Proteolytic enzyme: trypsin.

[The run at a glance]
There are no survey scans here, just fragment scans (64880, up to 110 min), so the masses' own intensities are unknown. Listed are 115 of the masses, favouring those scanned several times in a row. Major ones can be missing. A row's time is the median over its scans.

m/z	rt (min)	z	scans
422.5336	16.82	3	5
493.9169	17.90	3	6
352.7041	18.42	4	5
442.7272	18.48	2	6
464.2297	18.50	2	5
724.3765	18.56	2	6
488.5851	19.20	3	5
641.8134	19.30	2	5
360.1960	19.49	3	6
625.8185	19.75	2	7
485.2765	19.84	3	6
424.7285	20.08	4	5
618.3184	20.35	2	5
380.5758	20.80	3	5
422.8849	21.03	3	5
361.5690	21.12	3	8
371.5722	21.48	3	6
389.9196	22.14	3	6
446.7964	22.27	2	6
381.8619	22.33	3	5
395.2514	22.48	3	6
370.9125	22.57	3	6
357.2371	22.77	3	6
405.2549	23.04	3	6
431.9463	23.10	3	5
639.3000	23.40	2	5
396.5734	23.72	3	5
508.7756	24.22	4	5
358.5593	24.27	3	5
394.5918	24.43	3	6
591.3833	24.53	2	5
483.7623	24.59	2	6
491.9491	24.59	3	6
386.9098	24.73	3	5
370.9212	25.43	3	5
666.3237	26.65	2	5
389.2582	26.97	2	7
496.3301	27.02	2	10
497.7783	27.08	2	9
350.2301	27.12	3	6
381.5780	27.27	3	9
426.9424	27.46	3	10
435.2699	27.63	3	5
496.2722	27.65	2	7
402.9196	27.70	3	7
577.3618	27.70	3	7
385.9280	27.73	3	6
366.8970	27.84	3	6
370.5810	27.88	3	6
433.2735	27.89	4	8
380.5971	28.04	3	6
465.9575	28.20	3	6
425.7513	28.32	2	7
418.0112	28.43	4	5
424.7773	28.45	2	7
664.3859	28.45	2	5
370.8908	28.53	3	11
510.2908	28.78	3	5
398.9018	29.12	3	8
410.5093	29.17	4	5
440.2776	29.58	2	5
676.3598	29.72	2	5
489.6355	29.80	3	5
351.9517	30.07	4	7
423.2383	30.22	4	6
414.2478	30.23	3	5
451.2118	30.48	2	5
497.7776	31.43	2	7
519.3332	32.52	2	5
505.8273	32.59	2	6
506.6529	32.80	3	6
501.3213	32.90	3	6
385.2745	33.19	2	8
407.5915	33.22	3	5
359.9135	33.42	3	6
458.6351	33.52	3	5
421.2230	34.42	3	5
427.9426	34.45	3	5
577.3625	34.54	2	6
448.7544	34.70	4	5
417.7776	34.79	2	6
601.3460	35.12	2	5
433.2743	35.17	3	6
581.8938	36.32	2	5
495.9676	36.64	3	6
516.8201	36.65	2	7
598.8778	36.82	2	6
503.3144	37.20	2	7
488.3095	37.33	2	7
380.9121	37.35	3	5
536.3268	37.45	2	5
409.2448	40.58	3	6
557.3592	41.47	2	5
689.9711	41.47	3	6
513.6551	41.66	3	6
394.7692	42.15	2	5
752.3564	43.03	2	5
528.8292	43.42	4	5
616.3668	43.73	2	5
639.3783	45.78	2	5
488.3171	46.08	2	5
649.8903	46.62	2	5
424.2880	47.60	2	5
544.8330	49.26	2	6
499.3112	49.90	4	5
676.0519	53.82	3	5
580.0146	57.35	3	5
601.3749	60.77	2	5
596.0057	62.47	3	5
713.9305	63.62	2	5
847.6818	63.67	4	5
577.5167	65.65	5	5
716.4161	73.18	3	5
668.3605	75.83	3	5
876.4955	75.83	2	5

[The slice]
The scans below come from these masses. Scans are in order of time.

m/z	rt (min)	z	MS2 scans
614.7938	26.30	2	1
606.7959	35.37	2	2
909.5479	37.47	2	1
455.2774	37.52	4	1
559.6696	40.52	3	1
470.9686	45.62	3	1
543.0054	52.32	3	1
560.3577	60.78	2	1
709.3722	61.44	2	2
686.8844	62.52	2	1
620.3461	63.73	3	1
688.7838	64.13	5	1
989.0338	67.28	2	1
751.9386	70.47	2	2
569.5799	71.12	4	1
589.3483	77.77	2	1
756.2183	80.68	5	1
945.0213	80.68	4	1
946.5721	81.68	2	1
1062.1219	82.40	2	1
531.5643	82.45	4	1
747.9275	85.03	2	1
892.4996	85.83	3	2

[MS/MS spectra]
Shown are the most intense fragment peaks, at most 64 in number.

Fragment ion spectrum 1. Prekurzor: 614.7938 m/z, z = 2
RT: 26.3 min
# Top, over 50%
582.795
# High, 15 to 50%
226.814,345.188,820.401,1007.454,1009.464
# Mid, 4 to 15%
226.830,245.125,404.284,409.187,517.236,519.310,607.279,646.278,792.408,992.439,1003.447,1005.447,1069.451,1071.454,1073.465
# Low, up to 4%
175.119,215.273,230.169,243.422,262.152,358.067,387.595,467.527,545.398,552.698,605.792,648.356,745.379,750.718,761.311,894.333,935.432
Top hit: [TMTpro]-VDEGDM[Oxidation]SR 99%
Explained peaks: y1 = 175.119, y2-NH3 = 245.125, y2 = 262.152, y3-CH4SO = 345.188, b1 = 404.284, y3 = 409.187, y5-CH4SO = 517.236, b2 = 519.310, parent-CH4SO 2+ = 582.795, parent-H2O 2+ = 605.792, y6-CH4SO = 646.278, b3 = 648.356, y7-CH4SO = 761.311, a5 = 792.408, b5 = 820.401

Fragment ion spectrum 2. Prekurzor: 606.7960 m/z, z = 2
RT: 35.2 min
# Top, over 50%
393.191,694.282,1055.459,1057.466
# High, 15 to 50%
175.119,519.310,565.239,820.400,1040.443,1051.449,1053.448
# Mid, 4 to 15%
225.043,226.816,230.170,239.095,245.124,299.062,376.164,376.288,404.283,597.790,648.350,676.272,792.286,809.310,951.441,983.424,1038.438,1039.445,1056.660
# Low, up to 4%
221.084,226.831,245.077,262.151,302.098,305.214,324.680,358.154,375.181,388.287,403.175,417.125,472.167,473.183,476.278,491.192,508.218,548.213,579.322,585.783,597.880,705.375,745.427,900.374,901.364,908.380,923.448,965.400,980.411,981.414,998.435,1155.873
Compared with scan 1, the neutral mass is about 16.00 Da lighter. The peaks in common include that scan's b1, b2, b3, b5, y1 and y2. Moved by the same mass: that scan's y3 to 393.191.
Top hit: [TMTpro]-VDEGDMSR 99%
Explained peaks: y1 = 175.119, int(DE) = 245.077, y2-NH3 = 245.124, y2 = 262.151, int(DEG) = 302.098, intact tag = 305.214, y3-H2O = 375.181, y3-NH3 = 376.164, a1 = 376.288, y3 = 393.191, b1 = 404.283, int(DEGD) = 417.125, y4-NH3 = 491.192, y4 = 508.218, b2 = 519.310, y5-NH3 = 548.213, y5 = 565.239, parent-H2O 2+ = 597.790, b3 = 648.350, y6-H2O = 676.272, y6 = 694.282, b4 = 705.375, y7-NH3 = 792.286, y7 = 809.310, b5 = 820.400, a6 = 923.448, b6 = 951.441

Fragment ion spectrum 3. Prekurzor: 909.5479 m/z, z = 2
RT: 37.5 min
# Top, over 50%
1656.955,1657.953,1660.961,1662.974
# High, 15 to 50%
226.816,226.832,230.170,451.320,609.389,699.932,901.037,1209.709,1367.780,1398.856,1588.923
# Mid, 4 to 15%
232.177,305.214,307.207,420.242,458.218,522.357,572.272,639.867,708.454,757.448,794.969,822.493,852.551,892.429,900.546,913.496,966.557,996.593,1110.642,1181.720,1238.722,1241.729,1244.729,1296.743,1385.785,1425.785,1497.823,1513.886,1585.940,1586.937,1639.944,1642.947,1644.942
Top hit: [TMTpro]-DK[TMTpro]GSNVSAK[TMTpro] 99%
Explained peaks: intact tag = 305.214, b1 = 420.242, y1 = 451.320, y2 = 522.357, y3 = 609.389, b7-H2O 2+ = 639.867, y8 2+ = 699.932, y4 = 708.454, y5 = 822.493, b2 = 852.551, parent-H2O 2+ = 900.546, parent-NH3 2+ = 901.037, y7 = 966.557, b4 = 996.593, b5 = 1110.642, a6 = 1181.720, b6 = 1209.709, b7 = 1296.743, b8 = 1367.780, y8 = 1398.856

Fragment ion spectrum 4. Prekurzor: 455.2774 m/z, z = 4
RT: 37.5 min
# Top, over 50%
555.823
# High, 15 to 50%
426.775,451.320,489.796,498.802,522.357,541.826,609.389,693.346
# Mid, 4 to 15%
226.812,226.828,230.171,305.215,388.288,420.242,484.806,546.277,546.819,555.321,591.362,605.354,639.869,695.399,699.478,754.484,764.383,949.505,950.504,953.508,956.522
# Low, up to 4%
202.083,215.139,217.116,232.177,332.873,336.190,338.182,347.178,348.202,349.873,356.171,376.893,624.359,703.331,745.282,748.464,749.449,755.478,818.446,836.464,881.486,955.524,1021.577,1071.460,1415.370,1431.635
The same neutral mass as scan 3, in a different charge state and at about the same time. Recurring here: scan 3's b1, y1, y2 and y3.
Top hit: [TMTpro]-DK[TMTpro]GSNVSAK[TMTpro] 99%
Explained peaks: int(SN) = 202.083, intact tag = 305.215, b1 = 420.242, b2 2+ = 426.775, y1 = 451.320, b4-H2O 2+ = 489.796, b4 2+ = 498.802, y2 = 522.357, b5-H2O 2+ = 546.819, b5 2+ = 555.823, b6 2+ = 605.354, y3 = 609.389, b7-H2O 2+ = 639.869

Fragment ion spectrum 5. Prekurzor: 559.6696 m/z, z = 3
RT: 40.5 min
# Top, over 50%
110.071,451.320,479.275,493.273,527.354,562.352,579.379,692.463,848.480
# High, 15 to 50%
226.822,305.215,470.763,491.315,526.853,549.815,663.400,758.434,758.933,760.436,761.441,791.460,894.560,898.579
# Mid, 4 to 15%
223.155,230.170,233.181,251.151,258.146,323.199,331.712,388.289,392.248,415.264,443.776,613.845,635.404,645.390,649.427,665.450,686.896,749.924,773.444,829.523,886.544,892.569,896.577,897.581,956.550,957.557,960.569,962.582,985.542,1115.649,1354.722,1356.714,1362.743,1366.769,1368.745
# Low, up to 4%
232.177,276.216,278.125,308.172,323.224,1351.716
Top hit: [TMTpro]-SVATQGHLQK[TMTpro] 99%
Explained peaks: imm. H = 110.071, int(HL-CO) = 223.155, int(HL) = 251.151, intact tag = 305.215, int(GHL) = 308.172, b1 = 392.248, y4 2+ = 415.264, y5 2+ = 443.776, y1 = 451.320, b2 = 491.315, b7 2+ = 493.273, b8 2+ = 549.815, b3 = 562.352, y2 = 579.379, b9 2+ = 613.845, a4 = 635.404, b4-H2O = 645.390, b4 = 663.400, y3 = 692.463, b5-H2O = 773.444, b5 = 791.460, y4 = 829.523, b6 = 848.480, y5 = 886.544, b7 = 985.542, y7 = 1115.649

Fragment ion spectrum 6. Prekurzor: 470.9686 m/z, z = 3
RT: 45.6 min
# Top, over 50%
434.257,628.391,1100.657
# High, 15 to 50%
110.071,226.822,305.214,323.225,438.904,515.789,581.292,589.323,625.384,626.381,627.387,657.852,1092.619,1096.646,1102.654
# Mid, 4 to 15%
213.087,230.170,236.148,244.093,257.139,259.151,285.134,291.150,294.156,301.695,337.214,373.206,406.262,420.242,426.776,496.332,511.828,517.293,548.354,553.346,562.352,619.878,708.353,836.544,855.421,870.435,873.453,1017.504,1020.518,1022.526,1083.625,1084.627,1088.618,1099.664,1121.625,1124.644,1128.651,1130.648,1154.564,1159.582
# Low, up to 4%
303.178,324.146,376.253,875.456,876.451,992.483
Top hit: [TMTpro]-DK[TMTpro]IGTIR 40%
Explained peaks: intact tag = 305.214, b1 = 420.242, b2 2+ = 426.776, y6 2+ = 496.332, b4 2+ = 511.828, b5-H2O 2+ = 553.346, b5 2+ = 562.352

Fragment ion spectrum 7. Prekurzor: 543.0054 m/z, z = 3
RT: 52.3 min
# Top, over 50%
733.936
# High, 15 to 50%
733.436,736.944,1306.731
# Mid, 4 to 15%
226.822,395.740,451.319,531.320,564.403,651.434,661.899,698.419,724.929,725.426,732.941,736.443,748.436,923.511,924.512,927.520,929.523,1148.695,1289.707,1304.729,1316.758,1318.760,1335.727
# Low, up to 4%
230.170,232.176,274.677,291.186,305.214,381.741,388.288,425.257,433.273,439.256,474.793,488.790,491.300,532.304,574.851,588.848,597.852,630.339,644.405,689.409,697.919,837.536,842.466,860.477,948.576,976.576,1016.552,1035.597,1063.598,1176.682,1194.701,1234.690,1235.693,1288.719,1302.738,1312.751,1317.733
Top hit: [TMTpro]-SRIESVSLK[TMTpro] 99%
Explained peaks: b2 2+ = 274.677, intact tag = 305.214, b4 2+ = 395.740, b5 2+ = 439.256, y1 = 451.319, b6 2+ = 488.790, b2-NH3 = 531.320, b7 2+ = 532.304, y2 = 564.403, b8 2+ = 588.848, b3-NH3 = 644.405, y3 = 651.434, y5 = 837.536, b5-NH3 = 860.477, a6 = 948.576, b6 = 976.576, b7 = 1063.598, a8 = 1148.695, b8 = 1176.682

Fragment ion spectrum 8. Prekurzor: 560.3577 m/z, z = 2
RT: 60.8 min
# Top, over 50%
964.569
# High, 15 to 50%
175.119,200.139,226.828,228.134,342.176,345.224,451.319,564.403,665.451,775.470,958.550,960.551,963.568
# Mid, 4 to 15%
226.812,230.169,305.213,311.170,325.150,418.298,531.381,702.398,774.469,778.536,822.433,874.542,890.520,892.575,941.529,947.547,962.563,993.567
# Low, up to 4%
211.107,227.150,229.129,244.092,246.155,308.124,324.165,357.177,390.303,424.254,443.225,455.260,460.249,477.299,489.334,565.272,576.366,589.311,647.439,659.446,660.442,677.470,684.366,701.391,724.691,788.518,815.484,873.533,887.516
Top hit: NINLTLK[TMTpro] 99%
Explained peaks: a2 = 200.139, b2-NH3 = 211.107, b2 = 228.134, intact tag = 305.213, b3-H2O = 324.165, b3-NH3 = 325.150, b3 = 342.176, y1 = 451.319, b4 = 455.260, y2 = 564.403, y3-H2O = 647.439, y3 = 665.451, y4 = 778.536, y5 = 892.575

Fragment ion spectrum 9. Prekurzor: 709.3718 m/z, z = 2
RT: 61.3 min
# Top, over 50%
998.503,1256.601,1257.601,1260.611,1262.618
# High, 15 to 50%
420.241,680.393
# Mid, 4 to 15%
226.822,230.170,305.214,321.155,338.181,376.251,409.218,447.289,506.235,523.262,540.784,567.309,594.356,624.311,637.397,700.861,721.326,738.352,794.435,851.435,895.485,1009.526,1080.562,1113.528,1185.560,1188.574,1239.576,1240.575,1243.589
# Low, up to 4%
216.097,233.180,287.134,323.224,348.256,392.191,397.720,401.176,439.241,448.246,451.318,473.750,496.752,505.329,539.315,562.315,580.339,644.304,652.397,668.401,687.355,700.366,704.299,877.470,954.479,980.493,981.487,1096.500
Top hit: [TMTpro]-DFLNTNAYR 99%
Explained peaks: int(TNA) = 287.134, intact tag = 305.214, y2-NH3 = 321.155, y2 = 338.181, y3-NH3 = 392.191, int(NTNA) = 401.176, y3 = 409.218, b1 = 420.241, y4-NH3 = 506.235, y4 = 523.262, a2 = 539.315, b2 = 567.309, y5 = 624.311, a3 = 652.397, b3 = 680.393, parent-H2O 2+ = 700.366, parent-NH3 2+ = 700.861, y6-NH3 = 721.326, y6 = 738.352, b4 = 794.435, y7 = 851.435, b5-H2O = 877.470, b5 = 895.485, y8-H2O = 980.493, y8 = 998.503, b6 = 1009.526, b7 = 1080.562

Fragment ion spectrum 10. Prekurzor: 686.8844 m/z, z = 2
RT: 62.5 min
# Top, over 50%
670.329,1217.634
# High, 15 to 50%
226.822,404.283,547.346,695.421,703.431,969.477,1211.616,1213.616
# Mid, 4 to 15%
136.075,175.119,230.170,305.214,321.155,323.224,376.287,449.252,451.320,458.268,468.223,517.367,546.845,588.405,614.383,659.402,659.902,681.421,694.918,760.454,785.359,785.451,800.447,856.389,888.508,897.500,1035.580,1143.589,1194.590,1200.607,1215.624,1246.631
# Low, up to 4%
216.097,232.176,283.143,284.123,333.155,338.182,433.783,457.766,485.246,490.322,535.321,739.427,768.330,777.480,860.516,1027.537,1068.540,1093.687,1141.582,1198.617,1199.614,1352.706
Top hit: [TMTpro]-VLADGQFYR 90%
Explained peaks: imm. Y = 136.075, y1 = 175.119, intact tag = 305.214, y2-NH3 = 321.155, int(GQF) = 333.155, y2 = 338.182, a1 = 376.287, b1 = 404.283, y3-NH3 = 468.223, y3 = 485.246, b2 = 517.367, b3 = 588.405, y5 = 670.329, b4 = 703.431, b5 = 760.454, y6-NH3 = 768.330, y6 = 785.359, y7 = 856.389, a6 = 860.516, b6 = 888.508, y8 = 969.477, b7 = 1035.580

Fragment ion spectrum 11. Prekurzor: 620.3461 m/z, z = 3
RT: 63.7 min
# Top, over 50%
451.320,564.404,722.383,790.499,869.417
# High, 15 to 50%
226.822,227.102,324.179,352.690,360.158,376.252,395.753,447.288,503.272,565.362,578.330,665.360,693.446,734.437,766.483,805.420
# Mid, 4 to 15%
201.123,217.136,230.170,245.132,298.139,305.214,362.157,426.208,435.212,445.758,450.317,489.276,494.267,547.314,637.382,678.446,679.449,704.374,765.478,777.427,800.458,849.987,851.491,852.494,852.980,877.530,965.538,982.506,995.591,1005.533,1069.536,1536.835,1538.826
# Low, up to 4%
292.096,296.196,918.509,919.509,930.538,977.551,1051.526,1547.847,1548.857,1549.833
Top hit: [TMTpro]-AAMSGM[Oxidation]LSPELK[TMTpro] 99%
Explained peaks: int(LS) = 201.123, int(PE) = 227.102, int(SGM[Oxidation]) = 292.096, intact tag = 305.214, b1 = 376.252, y4 2+ = 395.753, b2 = 447.288, y1 = 451.320, y2 = 564.404, b3 = 578.330, b4 = 665.360, y3 = 693.446, b5-H2O = 704.374, b5 = 722.383, y4 = 790.499, b6-CH4SO = 805.420, b6 = 869.417, y5 = 877.530, b7-CH4SO = 918.509, b7-CH4SO 13C = 919.509, b7 = 982.506, b8-CH4SO = 1005.533, b8-H2O = 1051.526, b8 = 1069.536

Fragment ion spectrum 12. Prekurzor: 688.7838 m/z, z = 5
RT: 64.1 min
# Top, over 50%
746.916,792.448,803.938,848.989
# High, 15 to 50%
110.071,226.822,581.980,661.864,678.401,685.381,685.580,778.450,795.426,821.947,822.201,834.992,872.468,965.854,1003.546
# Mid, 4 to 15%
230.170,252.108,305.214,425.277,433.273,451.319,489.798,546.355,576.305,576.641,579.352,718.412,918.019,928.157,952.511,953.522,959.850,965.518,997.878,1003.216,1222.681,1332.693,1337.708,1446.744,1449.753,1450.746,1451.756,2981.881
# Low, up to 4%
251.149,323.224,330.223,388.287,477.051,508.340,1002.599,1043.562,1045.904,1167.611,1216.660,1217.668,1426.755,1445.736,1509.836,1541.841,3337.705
Top hit: [TMTpro]-QILENVRPTPMIHNGLTNEEK[TMTpro]IER 99%
Explained peaks: imm. H = 110.071, int(IH) = 251.149, int(HN) = 252.108, intact tag = 305.214, y4 2+ = 425.277, b1 = 433.273, y5 2+ = 489.798, b2 = 546.355, b7 2+ = 579.352, y12 3+ = 581.980, y8 2+ = 661.864, b9 2+ = 678.401, parent-NH3 5+ = 685.381, parent-NH3 5+ 13C = 685.580, y9 2+ = 718.412, y10 2+ = 746.916, b11 2+ = 792.448, y11-NH3 2+ = 795.426, y11 2+ = 803.938, b12 2+ = 848.989, y12 2+ = 872.468, y22 3+ = 965.518, y22 3+ 13C = 965.854, y23 3+ = 1003.216

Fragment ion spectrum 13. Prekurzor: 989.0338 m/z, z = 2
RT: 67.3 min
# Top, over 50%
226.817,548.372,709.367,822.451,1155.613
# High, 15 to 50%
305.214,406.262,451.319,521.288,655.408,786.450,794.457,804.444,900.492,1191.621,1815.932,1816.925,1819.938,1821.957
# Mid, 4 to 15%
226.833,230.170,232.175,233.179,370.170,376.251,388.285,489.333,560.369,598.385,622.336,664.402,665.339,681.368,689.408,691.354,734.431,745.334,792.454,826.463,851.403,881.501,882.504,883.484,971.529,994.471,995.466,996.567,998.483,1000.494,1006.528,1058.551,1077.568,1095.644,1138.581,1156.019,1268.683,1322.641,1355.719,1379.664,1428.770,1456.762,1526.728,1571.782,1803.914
Top hit: [TMTpro]-TDTSLPSANMGFK[TMTpro] 99%
Explained peaks: intact tag = 305.214, int(PSAN) = 370.170, b1 = 406.262, y1 = 451.319, b2 = 521.288, y2 = 598.385, b3 = 622.336, y3 = 655.408, a4 = 681.368, b4-H2O = 691.354, b4 = 709.367, y4 = 786.450, a5 = 794.457, b5-H2O = 804.444, b5 = 822.451, y5 = 900.492, y6 = 971.529, b7 = 1006.528, y7 = 1058.551, b8 = 1077.568, y8-NH3 = 1138.581, y8 = 1155.613, b9 = 1191.621, y9 = 1268.683, b10 = 1322.641, y10 = 1355.719, b11 = 1379.664, y11 = 1456.762, b12 = 1526.728, y12 = 1571.782
Probably mixed in: [TMTpro]-ALAEHGIVFGEPK[TMTpro] (2+), giving b2 = 489.333, y2 = 548.372, b3 = 560.369, y4 = 734.431, y5 = 881.501, b8 = 1095.644, b11 = 1428.770

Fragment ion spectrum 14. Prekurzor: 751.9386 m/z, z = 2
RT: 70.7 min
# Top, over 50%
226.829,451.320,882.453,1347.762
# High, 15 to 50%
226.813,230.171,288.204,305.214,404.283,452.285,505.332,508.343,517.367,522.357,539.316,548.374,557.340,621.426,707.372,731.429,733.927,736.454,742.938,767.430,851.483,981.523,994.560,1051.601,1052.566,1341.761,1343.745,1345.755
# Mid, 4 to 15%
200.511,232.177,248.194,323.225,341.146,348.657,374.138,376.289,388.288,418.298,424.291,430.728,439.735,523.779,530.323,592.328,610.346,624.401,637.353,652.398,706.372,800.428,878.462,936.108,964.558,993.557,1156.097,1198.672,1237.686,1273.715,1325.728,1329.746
Top hit: [TMTpro]-FSIDDVAK[TMTpro] 99%
Explained peaks: intact tag = 305.214, a1 = 424.291, y1 = 451.320, b1 = 452.285, y2-NH3 = 505.332, y2 = 522.357, b2 = 539.316, y3 = 621.426, a3 = 624.401, b3 = 652.398, y4 = 736.454, parent-H2O 2+ = 742.938, b4 = 767.430, y5 = 851.483, b5 = 882.453, y6 = 964.558, b6 = 981.523, y7 = 1051.601, b7 = 1052.566

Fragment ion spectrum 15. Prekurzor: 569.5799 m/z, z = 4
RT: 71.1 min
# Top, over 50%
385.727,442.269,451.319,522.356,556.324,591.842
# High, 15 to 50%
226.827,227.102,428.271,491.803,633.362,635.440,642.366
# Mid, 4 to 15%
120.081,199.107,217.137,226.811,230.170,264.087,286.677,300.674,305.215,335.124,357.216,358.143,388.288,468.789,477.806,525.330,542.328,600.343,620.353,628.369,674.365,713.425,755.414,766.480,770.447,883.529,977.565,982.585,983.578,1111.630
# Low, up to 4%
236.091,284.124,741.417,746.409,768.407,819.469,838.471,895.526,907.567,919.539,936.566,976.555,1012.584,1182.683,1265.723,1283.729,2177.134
Top hit: [TMTpro]-ASHLGLVEATPEMIAK[TMTpro] 99%
Explained peaks: int(TP) = 199.107, int(PE) = 227.102, b3 2+ = 300.674, intact tag = 305.215, b4 2+ = 357.216, int(PEM) = 358.143, b5 2+ = 385.727, b6 2+ = 442.269, y1 = 451.319, b7 2+ = 491.803, y2 = 522.356, b8 2+ = 556.324, b9 2+ = 591.842, b3 = 600.343, b10-H2O 2+ = 633.362, y3 = 635.440, b10 2+ = 642.366, b4 = 713.425, b12-H2O 2+ = 746.409, b12 2+ = 755.414, y4 = 766.480, b5 = 770.447, b6 = 883.529, y5 = 895.526, b9 = 1182.683, b10-H2O = 1265.723, b10 = 1283.729

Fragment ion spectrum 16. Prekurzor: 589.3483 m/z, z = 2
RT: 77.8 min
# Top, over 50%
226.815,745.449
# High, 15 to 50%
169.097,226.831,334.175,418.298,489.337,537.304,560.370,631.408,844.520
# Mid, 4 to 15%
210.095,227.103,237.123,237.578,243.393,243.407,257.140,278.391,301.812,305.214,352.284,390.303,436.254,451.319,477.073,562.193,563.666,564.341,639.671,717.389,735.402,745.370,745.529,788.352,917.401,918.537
Top hit: [TMTpro]-IAAANVPAF 99%
Explained peaks: int(PA) = 169.097, y2 = 237.123, intact tag = 305.214, y3 = 334.175, a1 = 390.303, b1 = 418.298, b2 = 489.337, b3 = 560.370, b4 = 631.408, b5 = 745.449, b6 = 844.520

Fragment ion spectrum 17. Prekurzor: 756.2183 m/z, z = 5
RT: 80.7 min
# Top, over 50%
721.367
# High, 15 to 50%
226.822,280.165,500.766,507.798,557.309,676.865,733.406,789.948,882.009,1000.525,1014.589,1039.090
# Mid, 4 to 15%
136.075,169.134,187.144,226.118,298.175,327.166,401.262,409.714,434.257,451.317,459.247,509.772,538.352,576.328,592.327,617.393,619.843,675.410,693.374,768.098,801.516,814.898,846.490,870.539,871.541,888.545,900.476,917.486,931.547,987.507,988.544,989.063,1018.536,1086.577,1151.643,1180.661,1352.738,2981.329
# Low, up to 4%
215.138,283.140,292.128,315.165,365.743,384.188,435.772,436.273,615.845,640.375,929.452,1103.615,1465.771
Top hit: [TMTpro]-ESAEPVTIVSTGPQTNVALLLNSHPELHSK[TMTpro] 99%
Explained peaks: int(TI-CO) = 187.144, int(TI) = 215.138, int(PQ) = 226.118, int(PVT-H2O) = 280.165, int(GPQ) = 283.140, int(PVT) = 298.175, int(TNV) = 315.165, int(PQT) = 327.166, int(TGPQ) = 384.188, b1 = 434.257, y1 = 451.317, y6 2+ = 507.798, y2 = 538.352, y7 2+ = 576.328, b3 = 592.327, y8 2+ = 619.843, y3 = 675.410, y9 2+ = 676.865, a4 = 693.374, b4 = 721.367, y10 2+ = 733.406, y18 3+ = 768.098, y11 2+ = 789.948, y12 2+ = 846.490, y13 2+ = 882.009, b6 = 917.486, y14 2+ = 931.547, b7-H2O = 1000.525, y6 = 1014.589, b7 = 1018.536, y16 2+ = 1039.090, y7 = 1151.643

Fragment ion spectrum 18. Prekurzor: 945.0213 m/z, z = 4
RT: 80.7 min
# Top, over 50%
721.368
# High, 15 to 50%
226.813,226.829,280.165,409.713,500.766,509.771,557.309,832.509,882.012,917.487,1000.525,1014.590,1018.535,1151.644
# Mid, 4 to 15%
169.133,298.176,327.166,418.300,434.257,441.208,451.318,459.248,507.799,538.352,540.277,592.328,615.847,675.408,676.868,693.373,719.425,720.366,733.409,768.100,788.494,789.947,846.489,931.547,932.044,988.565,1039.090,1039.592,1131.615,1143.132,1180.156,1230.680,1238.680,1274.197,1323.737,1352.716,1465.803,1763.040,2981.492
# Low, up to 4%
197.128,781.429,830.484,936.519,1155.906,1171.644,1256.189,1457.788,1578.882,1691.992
Same neutral mass as scan 17, at another charge and at about the same time. Recurring here: that scan's y9 2+, y10 2+, y11 2+, y12 2+, y13 2+, y14 2+, y16 2+ and y18 3+.
Top hit: [TMTpro]-ESAEPVTIVSTGPQTNVALLLNSHPELHSK[TMTpro] 99%
Explained peaks: int(PV-CO) = 169.133, int(PV) = 197.128, int(PVT-H2O) = 280.165, int(PVT) = 298.176, int(PQT) = 327.166, b1 = 434.257, int(PQTN) = 441.208, y1 = 451.318, y6 2+ = 507.799, y2 = 538.352, int(PQTNV) = 540.277, b3 = 592.328, y3 = 675.408, y9 2+ = 676.868, a4 = 693.373, b4 = 721.368, y10 2+ = 733.409, y18 3+ = 768.100, y11-NH3 2+ = 781.429, y4 = 788.494, y11 2+ = 789.947, y12 2+ = 846.489, y13 2+ = 882.012, b6 = 917.487, y14 2+ = 931.547, y14 2+ 13C = 932.044, y15 2+ = 988.565, b7-H2O = 1000.525, y6 = 1014.590, b7 = 1018.535, y16 2+ = 1039.090, y16 2+ 13C = 1039.592, b8 = 1131.615, y18-NH3 2+ = 1143.132, y7 = 1151.644, y19-NH3 2+ = 1171.644, y19 2+ = 1180.156, b9 = 1230.680, y8 = 1238.680, y21 2+ = 1274.197, y22 2+ = 1323.737, y9 = 1352.716, b12-H2O = 1457.788, y10 = 1465.803, y11 = 1578.882, y12 = 1691.992, y13 = 1763.040

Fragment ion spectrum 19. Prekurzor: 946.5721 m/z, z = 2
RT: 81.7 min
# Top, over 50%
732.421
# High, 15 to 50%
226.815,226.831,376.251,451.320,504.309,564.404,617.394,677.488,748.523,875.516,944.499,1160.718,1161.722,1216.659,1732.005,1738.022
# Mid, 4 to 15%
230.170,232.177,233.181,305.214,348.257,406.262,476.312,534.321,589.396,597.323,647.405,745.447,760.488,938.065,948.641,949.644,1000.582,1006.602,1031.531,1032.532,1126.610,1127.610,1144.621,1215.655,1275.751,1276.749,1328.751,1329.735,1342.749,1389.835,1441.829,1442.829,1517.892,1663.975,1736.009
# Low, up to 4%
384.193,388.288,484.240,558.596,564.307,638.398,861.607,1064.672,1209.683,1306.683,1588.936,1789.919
Top hit: [TMTpro]-AQLDPDSIALLK[TMTpro] 99%
Explained peaks: intact tag = 305.214, a1 = 348.257, b1 = 376.251, y1 = 451.320, a2 = 476.312, int(PDSIA) = 484.240, b2 = 504.309, y2 = 564.404, a3 = 589.396, int(PDSIAL) = 597.323, b3 = 617.394, y3 = 677.488, b4 = 732.421, y4 = 748.523, y5 = 861.607, parent-NH3 2+ = 938.065, b6 = 944.499, y6 = 948.641, y6 13C = 949.644, b7 = 1031.531, b8-H2O = 1126.610, b8-H2O 13C = 1127.610, b8 = 1144.621, y8 = 1160.718, y8 13C = 1161.722, b9 = 1215.655, y9 = 1275.751, y9 13C = 1276.749, b11 = 1441.829

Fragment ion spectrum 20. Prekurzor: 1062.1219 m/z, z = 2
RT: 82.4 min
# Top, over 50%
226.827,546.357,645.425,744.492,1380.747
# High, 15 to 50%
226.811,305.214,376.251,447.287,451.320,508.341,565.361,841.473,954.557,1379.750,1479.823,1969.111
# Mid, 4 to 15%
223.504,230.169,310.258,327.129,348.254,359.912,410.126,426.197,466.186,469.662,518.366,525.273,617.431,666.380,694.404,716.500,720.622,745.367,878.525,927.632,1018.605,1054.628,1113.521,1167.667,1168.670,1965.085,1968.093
Top hit: [TMTpro]-AAVVVPDNVLFEGGK[TMTpro] 99%
Explained peaks: intact tag = 305.214, int(PDN) = 327.129, a1 = 348.254, b1 = 376.251, int(VPDN) = 426.197, b2 = 447.287, y1 = 451.320, y2 = 508.341, a3 = 518.366, b3 = 546.357, y3 = 565.361, a4 = 617.431, b4 = 645.425, y4 = 694.404, a5 = 716.500, b5 = 744.492, y5 = 841.473, y6 = 954.557, y8 = 1167.667, y8 13C = 1168.670, y10 = 1379.750, y10 13C = 1380.747

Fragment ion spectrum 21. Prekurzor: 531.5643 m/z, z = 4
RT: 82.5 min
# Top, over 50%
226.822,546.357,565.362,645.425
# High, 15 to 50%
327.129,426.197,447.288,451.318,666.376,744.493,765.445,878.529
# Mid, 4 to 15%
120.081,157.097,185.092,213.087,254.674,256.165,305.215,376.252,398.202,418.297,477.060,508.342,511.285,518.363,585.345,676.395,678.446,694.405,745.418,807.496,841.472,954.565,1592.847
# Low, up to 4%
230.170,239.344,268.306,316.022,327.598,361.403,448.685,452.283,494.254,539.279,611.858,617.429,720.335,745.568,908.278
Same neutral mass as scan 20, at another charge and at about the same time. Shared peaks include that scan's b4, b5, y1, y2, y3, y4, y5 and y6.
Top hit: [TMTpro]-AAVVVPDNVLFEGGK[TMTpro] 99%
Explained peaks: imm. F = 120.081, int(PD-CO) = 185.092, int(PD) = 213.087, y2 2+ = 254.674, intact tag = 305.215, int(PDN) = 327.129, b1 = 376.252, int(VPDN) = 426.197, b2 = 447.288, y1 = 451.318, y2 = 508.342, a3 = 518.363, int(PDNVL) = 539.279, b3 = 546.357, y3 = 565.362, a4 = 617.429, b4 = 645.425, y4-H2O = 676.395, y4 = 694.405, b5 = 744.493, y5 = 841.472, y6 = 954.565

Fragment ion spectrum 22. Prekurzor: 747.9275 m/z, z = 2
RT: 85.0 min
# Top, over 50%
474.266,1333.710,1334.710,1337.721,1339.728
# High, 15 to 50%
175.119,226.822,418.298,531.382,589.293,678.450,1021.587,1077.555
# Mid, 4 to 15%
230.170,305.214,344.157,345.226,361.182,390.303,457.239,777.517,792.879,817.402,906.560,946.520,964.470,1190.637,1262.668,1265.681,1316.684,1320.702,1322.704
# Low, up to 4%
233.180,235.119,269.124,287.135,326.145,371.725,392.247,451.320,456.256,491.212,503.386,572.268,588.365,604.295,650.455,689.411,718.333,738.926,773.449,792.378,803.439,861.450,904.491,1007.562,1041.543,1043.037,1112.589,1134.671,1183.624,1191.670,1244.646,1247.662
Top hit: [TMTpro]-LLFVEDIGER 99%
Explained peaks: y1 = 175.119, y2-NH3 = 287.135, intact tag = 305.214, y3-NH3 = 344.157, y3 = 361.182, a1 = 390.303, b1 = 418.298, y4-H2O = 456.256, y4-NH3 = 457.239, y4 = 474.266, int(FVED) = 491.212, a2 = 503.386, b2 = 531.382, y5-NH3 = 572.268, y5 = 589.293, a3 = 650.455, b3 = 678.450, y6 = 718.333, parent-H2O 2+ = 738.926, b4 = 777.517, y7 = 817.402, b5 = 906.560, y8 = 964.470, b6 = 1021.587, y9 = 1077.555, b7 = 1134.671

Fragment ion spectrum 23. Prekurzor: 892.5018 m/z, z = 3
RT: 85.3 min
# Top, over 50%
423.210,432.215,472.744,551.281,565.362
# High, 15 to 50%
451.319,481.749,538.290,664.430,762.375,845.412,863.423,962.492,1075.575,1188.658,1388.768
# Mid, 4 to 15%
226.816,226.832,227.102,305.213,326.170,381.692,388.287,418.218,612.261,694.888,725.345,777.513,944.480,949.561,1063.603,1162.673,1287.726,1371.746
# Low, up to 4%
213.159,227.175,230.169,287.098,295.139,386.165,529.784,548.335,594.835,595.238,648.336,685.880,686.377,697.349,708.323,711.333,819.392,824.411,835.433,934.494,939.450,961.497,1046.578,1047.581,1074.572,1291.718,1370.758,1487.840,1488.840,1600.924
Top hit: [TMTpro]-MDPNTVLIVPEVNGDLVNK[TMTpro] 99%
Explained peaks: int(VL) = 213.159, int(PE) = 227.102, int(LI) = 227.175, int(NGD) = 287.098, intact tag = 305.213, int(VPE) = 326.170, int(VNGD) = 386.165, y1 = 451.319, y2-NH3 = 548.335, b2 = 551.281, y2 = 565.362, int(PEVNGD) = 612.261, b3 = 648.336, y3 = 664.430, y10-H2O 2+ = 685.880, y10-NH3 2+ = 686.377, y10 2+ = 694.888, b4 = 762.375, y4 = 777.513, a5 = 835.433, b5-H2O = 845.412, b5 = 863.423, a6 = 934.494, b6-H2O = 944.480, y6 = 949.561, b6 = 962.492, y7-NH3 = 1046.578, a7 = 1047.581, y7 = 1063.603, b7 = 1075.575, y8 = 1162.673, b8 = 1188.658, b9 = 1287.726, y9 = 1291.718, y10-H2O = 1370.758, y10-NH3 = 1371.746, y10 = 1388.768, y11 = 1487.840, y11 13C = 1488.840, y12 = 1600.924

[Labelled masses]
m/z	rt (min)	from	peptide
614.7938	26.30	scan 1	[TMTpro]-VDEGDM[Oxidation]SR
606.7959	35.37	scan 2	[TMTpro]-VDEGDMSR
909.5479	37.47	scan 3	[TMTpro]-DK[TMTpro]GSNVSAK[TMTpro]
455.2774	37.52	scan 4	[TMTpro]-DK[TMTpro]GSNVSAK[TMTpro]
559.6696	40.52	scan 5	[TMTpro]-SVATQGHLQK[TMTpro]
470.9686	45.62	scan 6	[TMTpro]-DK[TMTpro]IGTIR (only a guess)
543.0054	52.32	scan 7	[TMTpro]-SRIESVSLK[TMTpro]
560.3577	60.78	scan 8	NINLTLK[TMTpro]
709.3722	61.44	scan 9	[TMTpro]-DFLNTNAYR
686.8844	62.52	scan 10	[TMTpro]-VLADGQFYR
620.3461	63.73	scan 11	[TMTpro]-AAMSGM[Oxidation]LSPELK[TMTpro]
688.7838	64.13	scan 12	[TMTpro]-QILENVRPTPMIHNGLTNEEK[TMTpro]IER
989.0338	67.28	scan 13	[TMTpro]-TDTSLPSANMGFK[TMTpro]
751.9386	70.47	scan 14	[TMTpro]-FSIDDVAK[TMTpro]
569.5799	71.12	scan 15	[TMTpro]-ASHLGLVEATPEMIAK[TMTpro]
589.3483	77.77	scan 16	[TMTpro]-IAAANVPAF
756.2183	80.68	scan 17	[TMTpro]-ESAEPVTIVSTGPQTNVALLLNSHPELHSK[TMTpro]
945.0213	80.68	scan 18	[TMTpro]-ESAEPVTIVSTGPQTNVALLLNSHPELHSK[TMTpro]
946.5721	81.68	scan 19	[TMTpro]-AQLDPDSIALLK[TMTpro]
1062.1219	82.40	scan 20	[TMTpro]-AAVVVPDNVLFEGGK[TMTpro]
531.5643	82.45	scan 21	[TMTpro]-AAVVVPDNVLFEGGK[TMTpro]
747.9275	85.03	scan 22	[TMTpro]-LLFVEDIGER
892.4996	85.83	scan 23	[TMTpro]-MDPNTVLIVPEVNGDLVNK[TMTpro]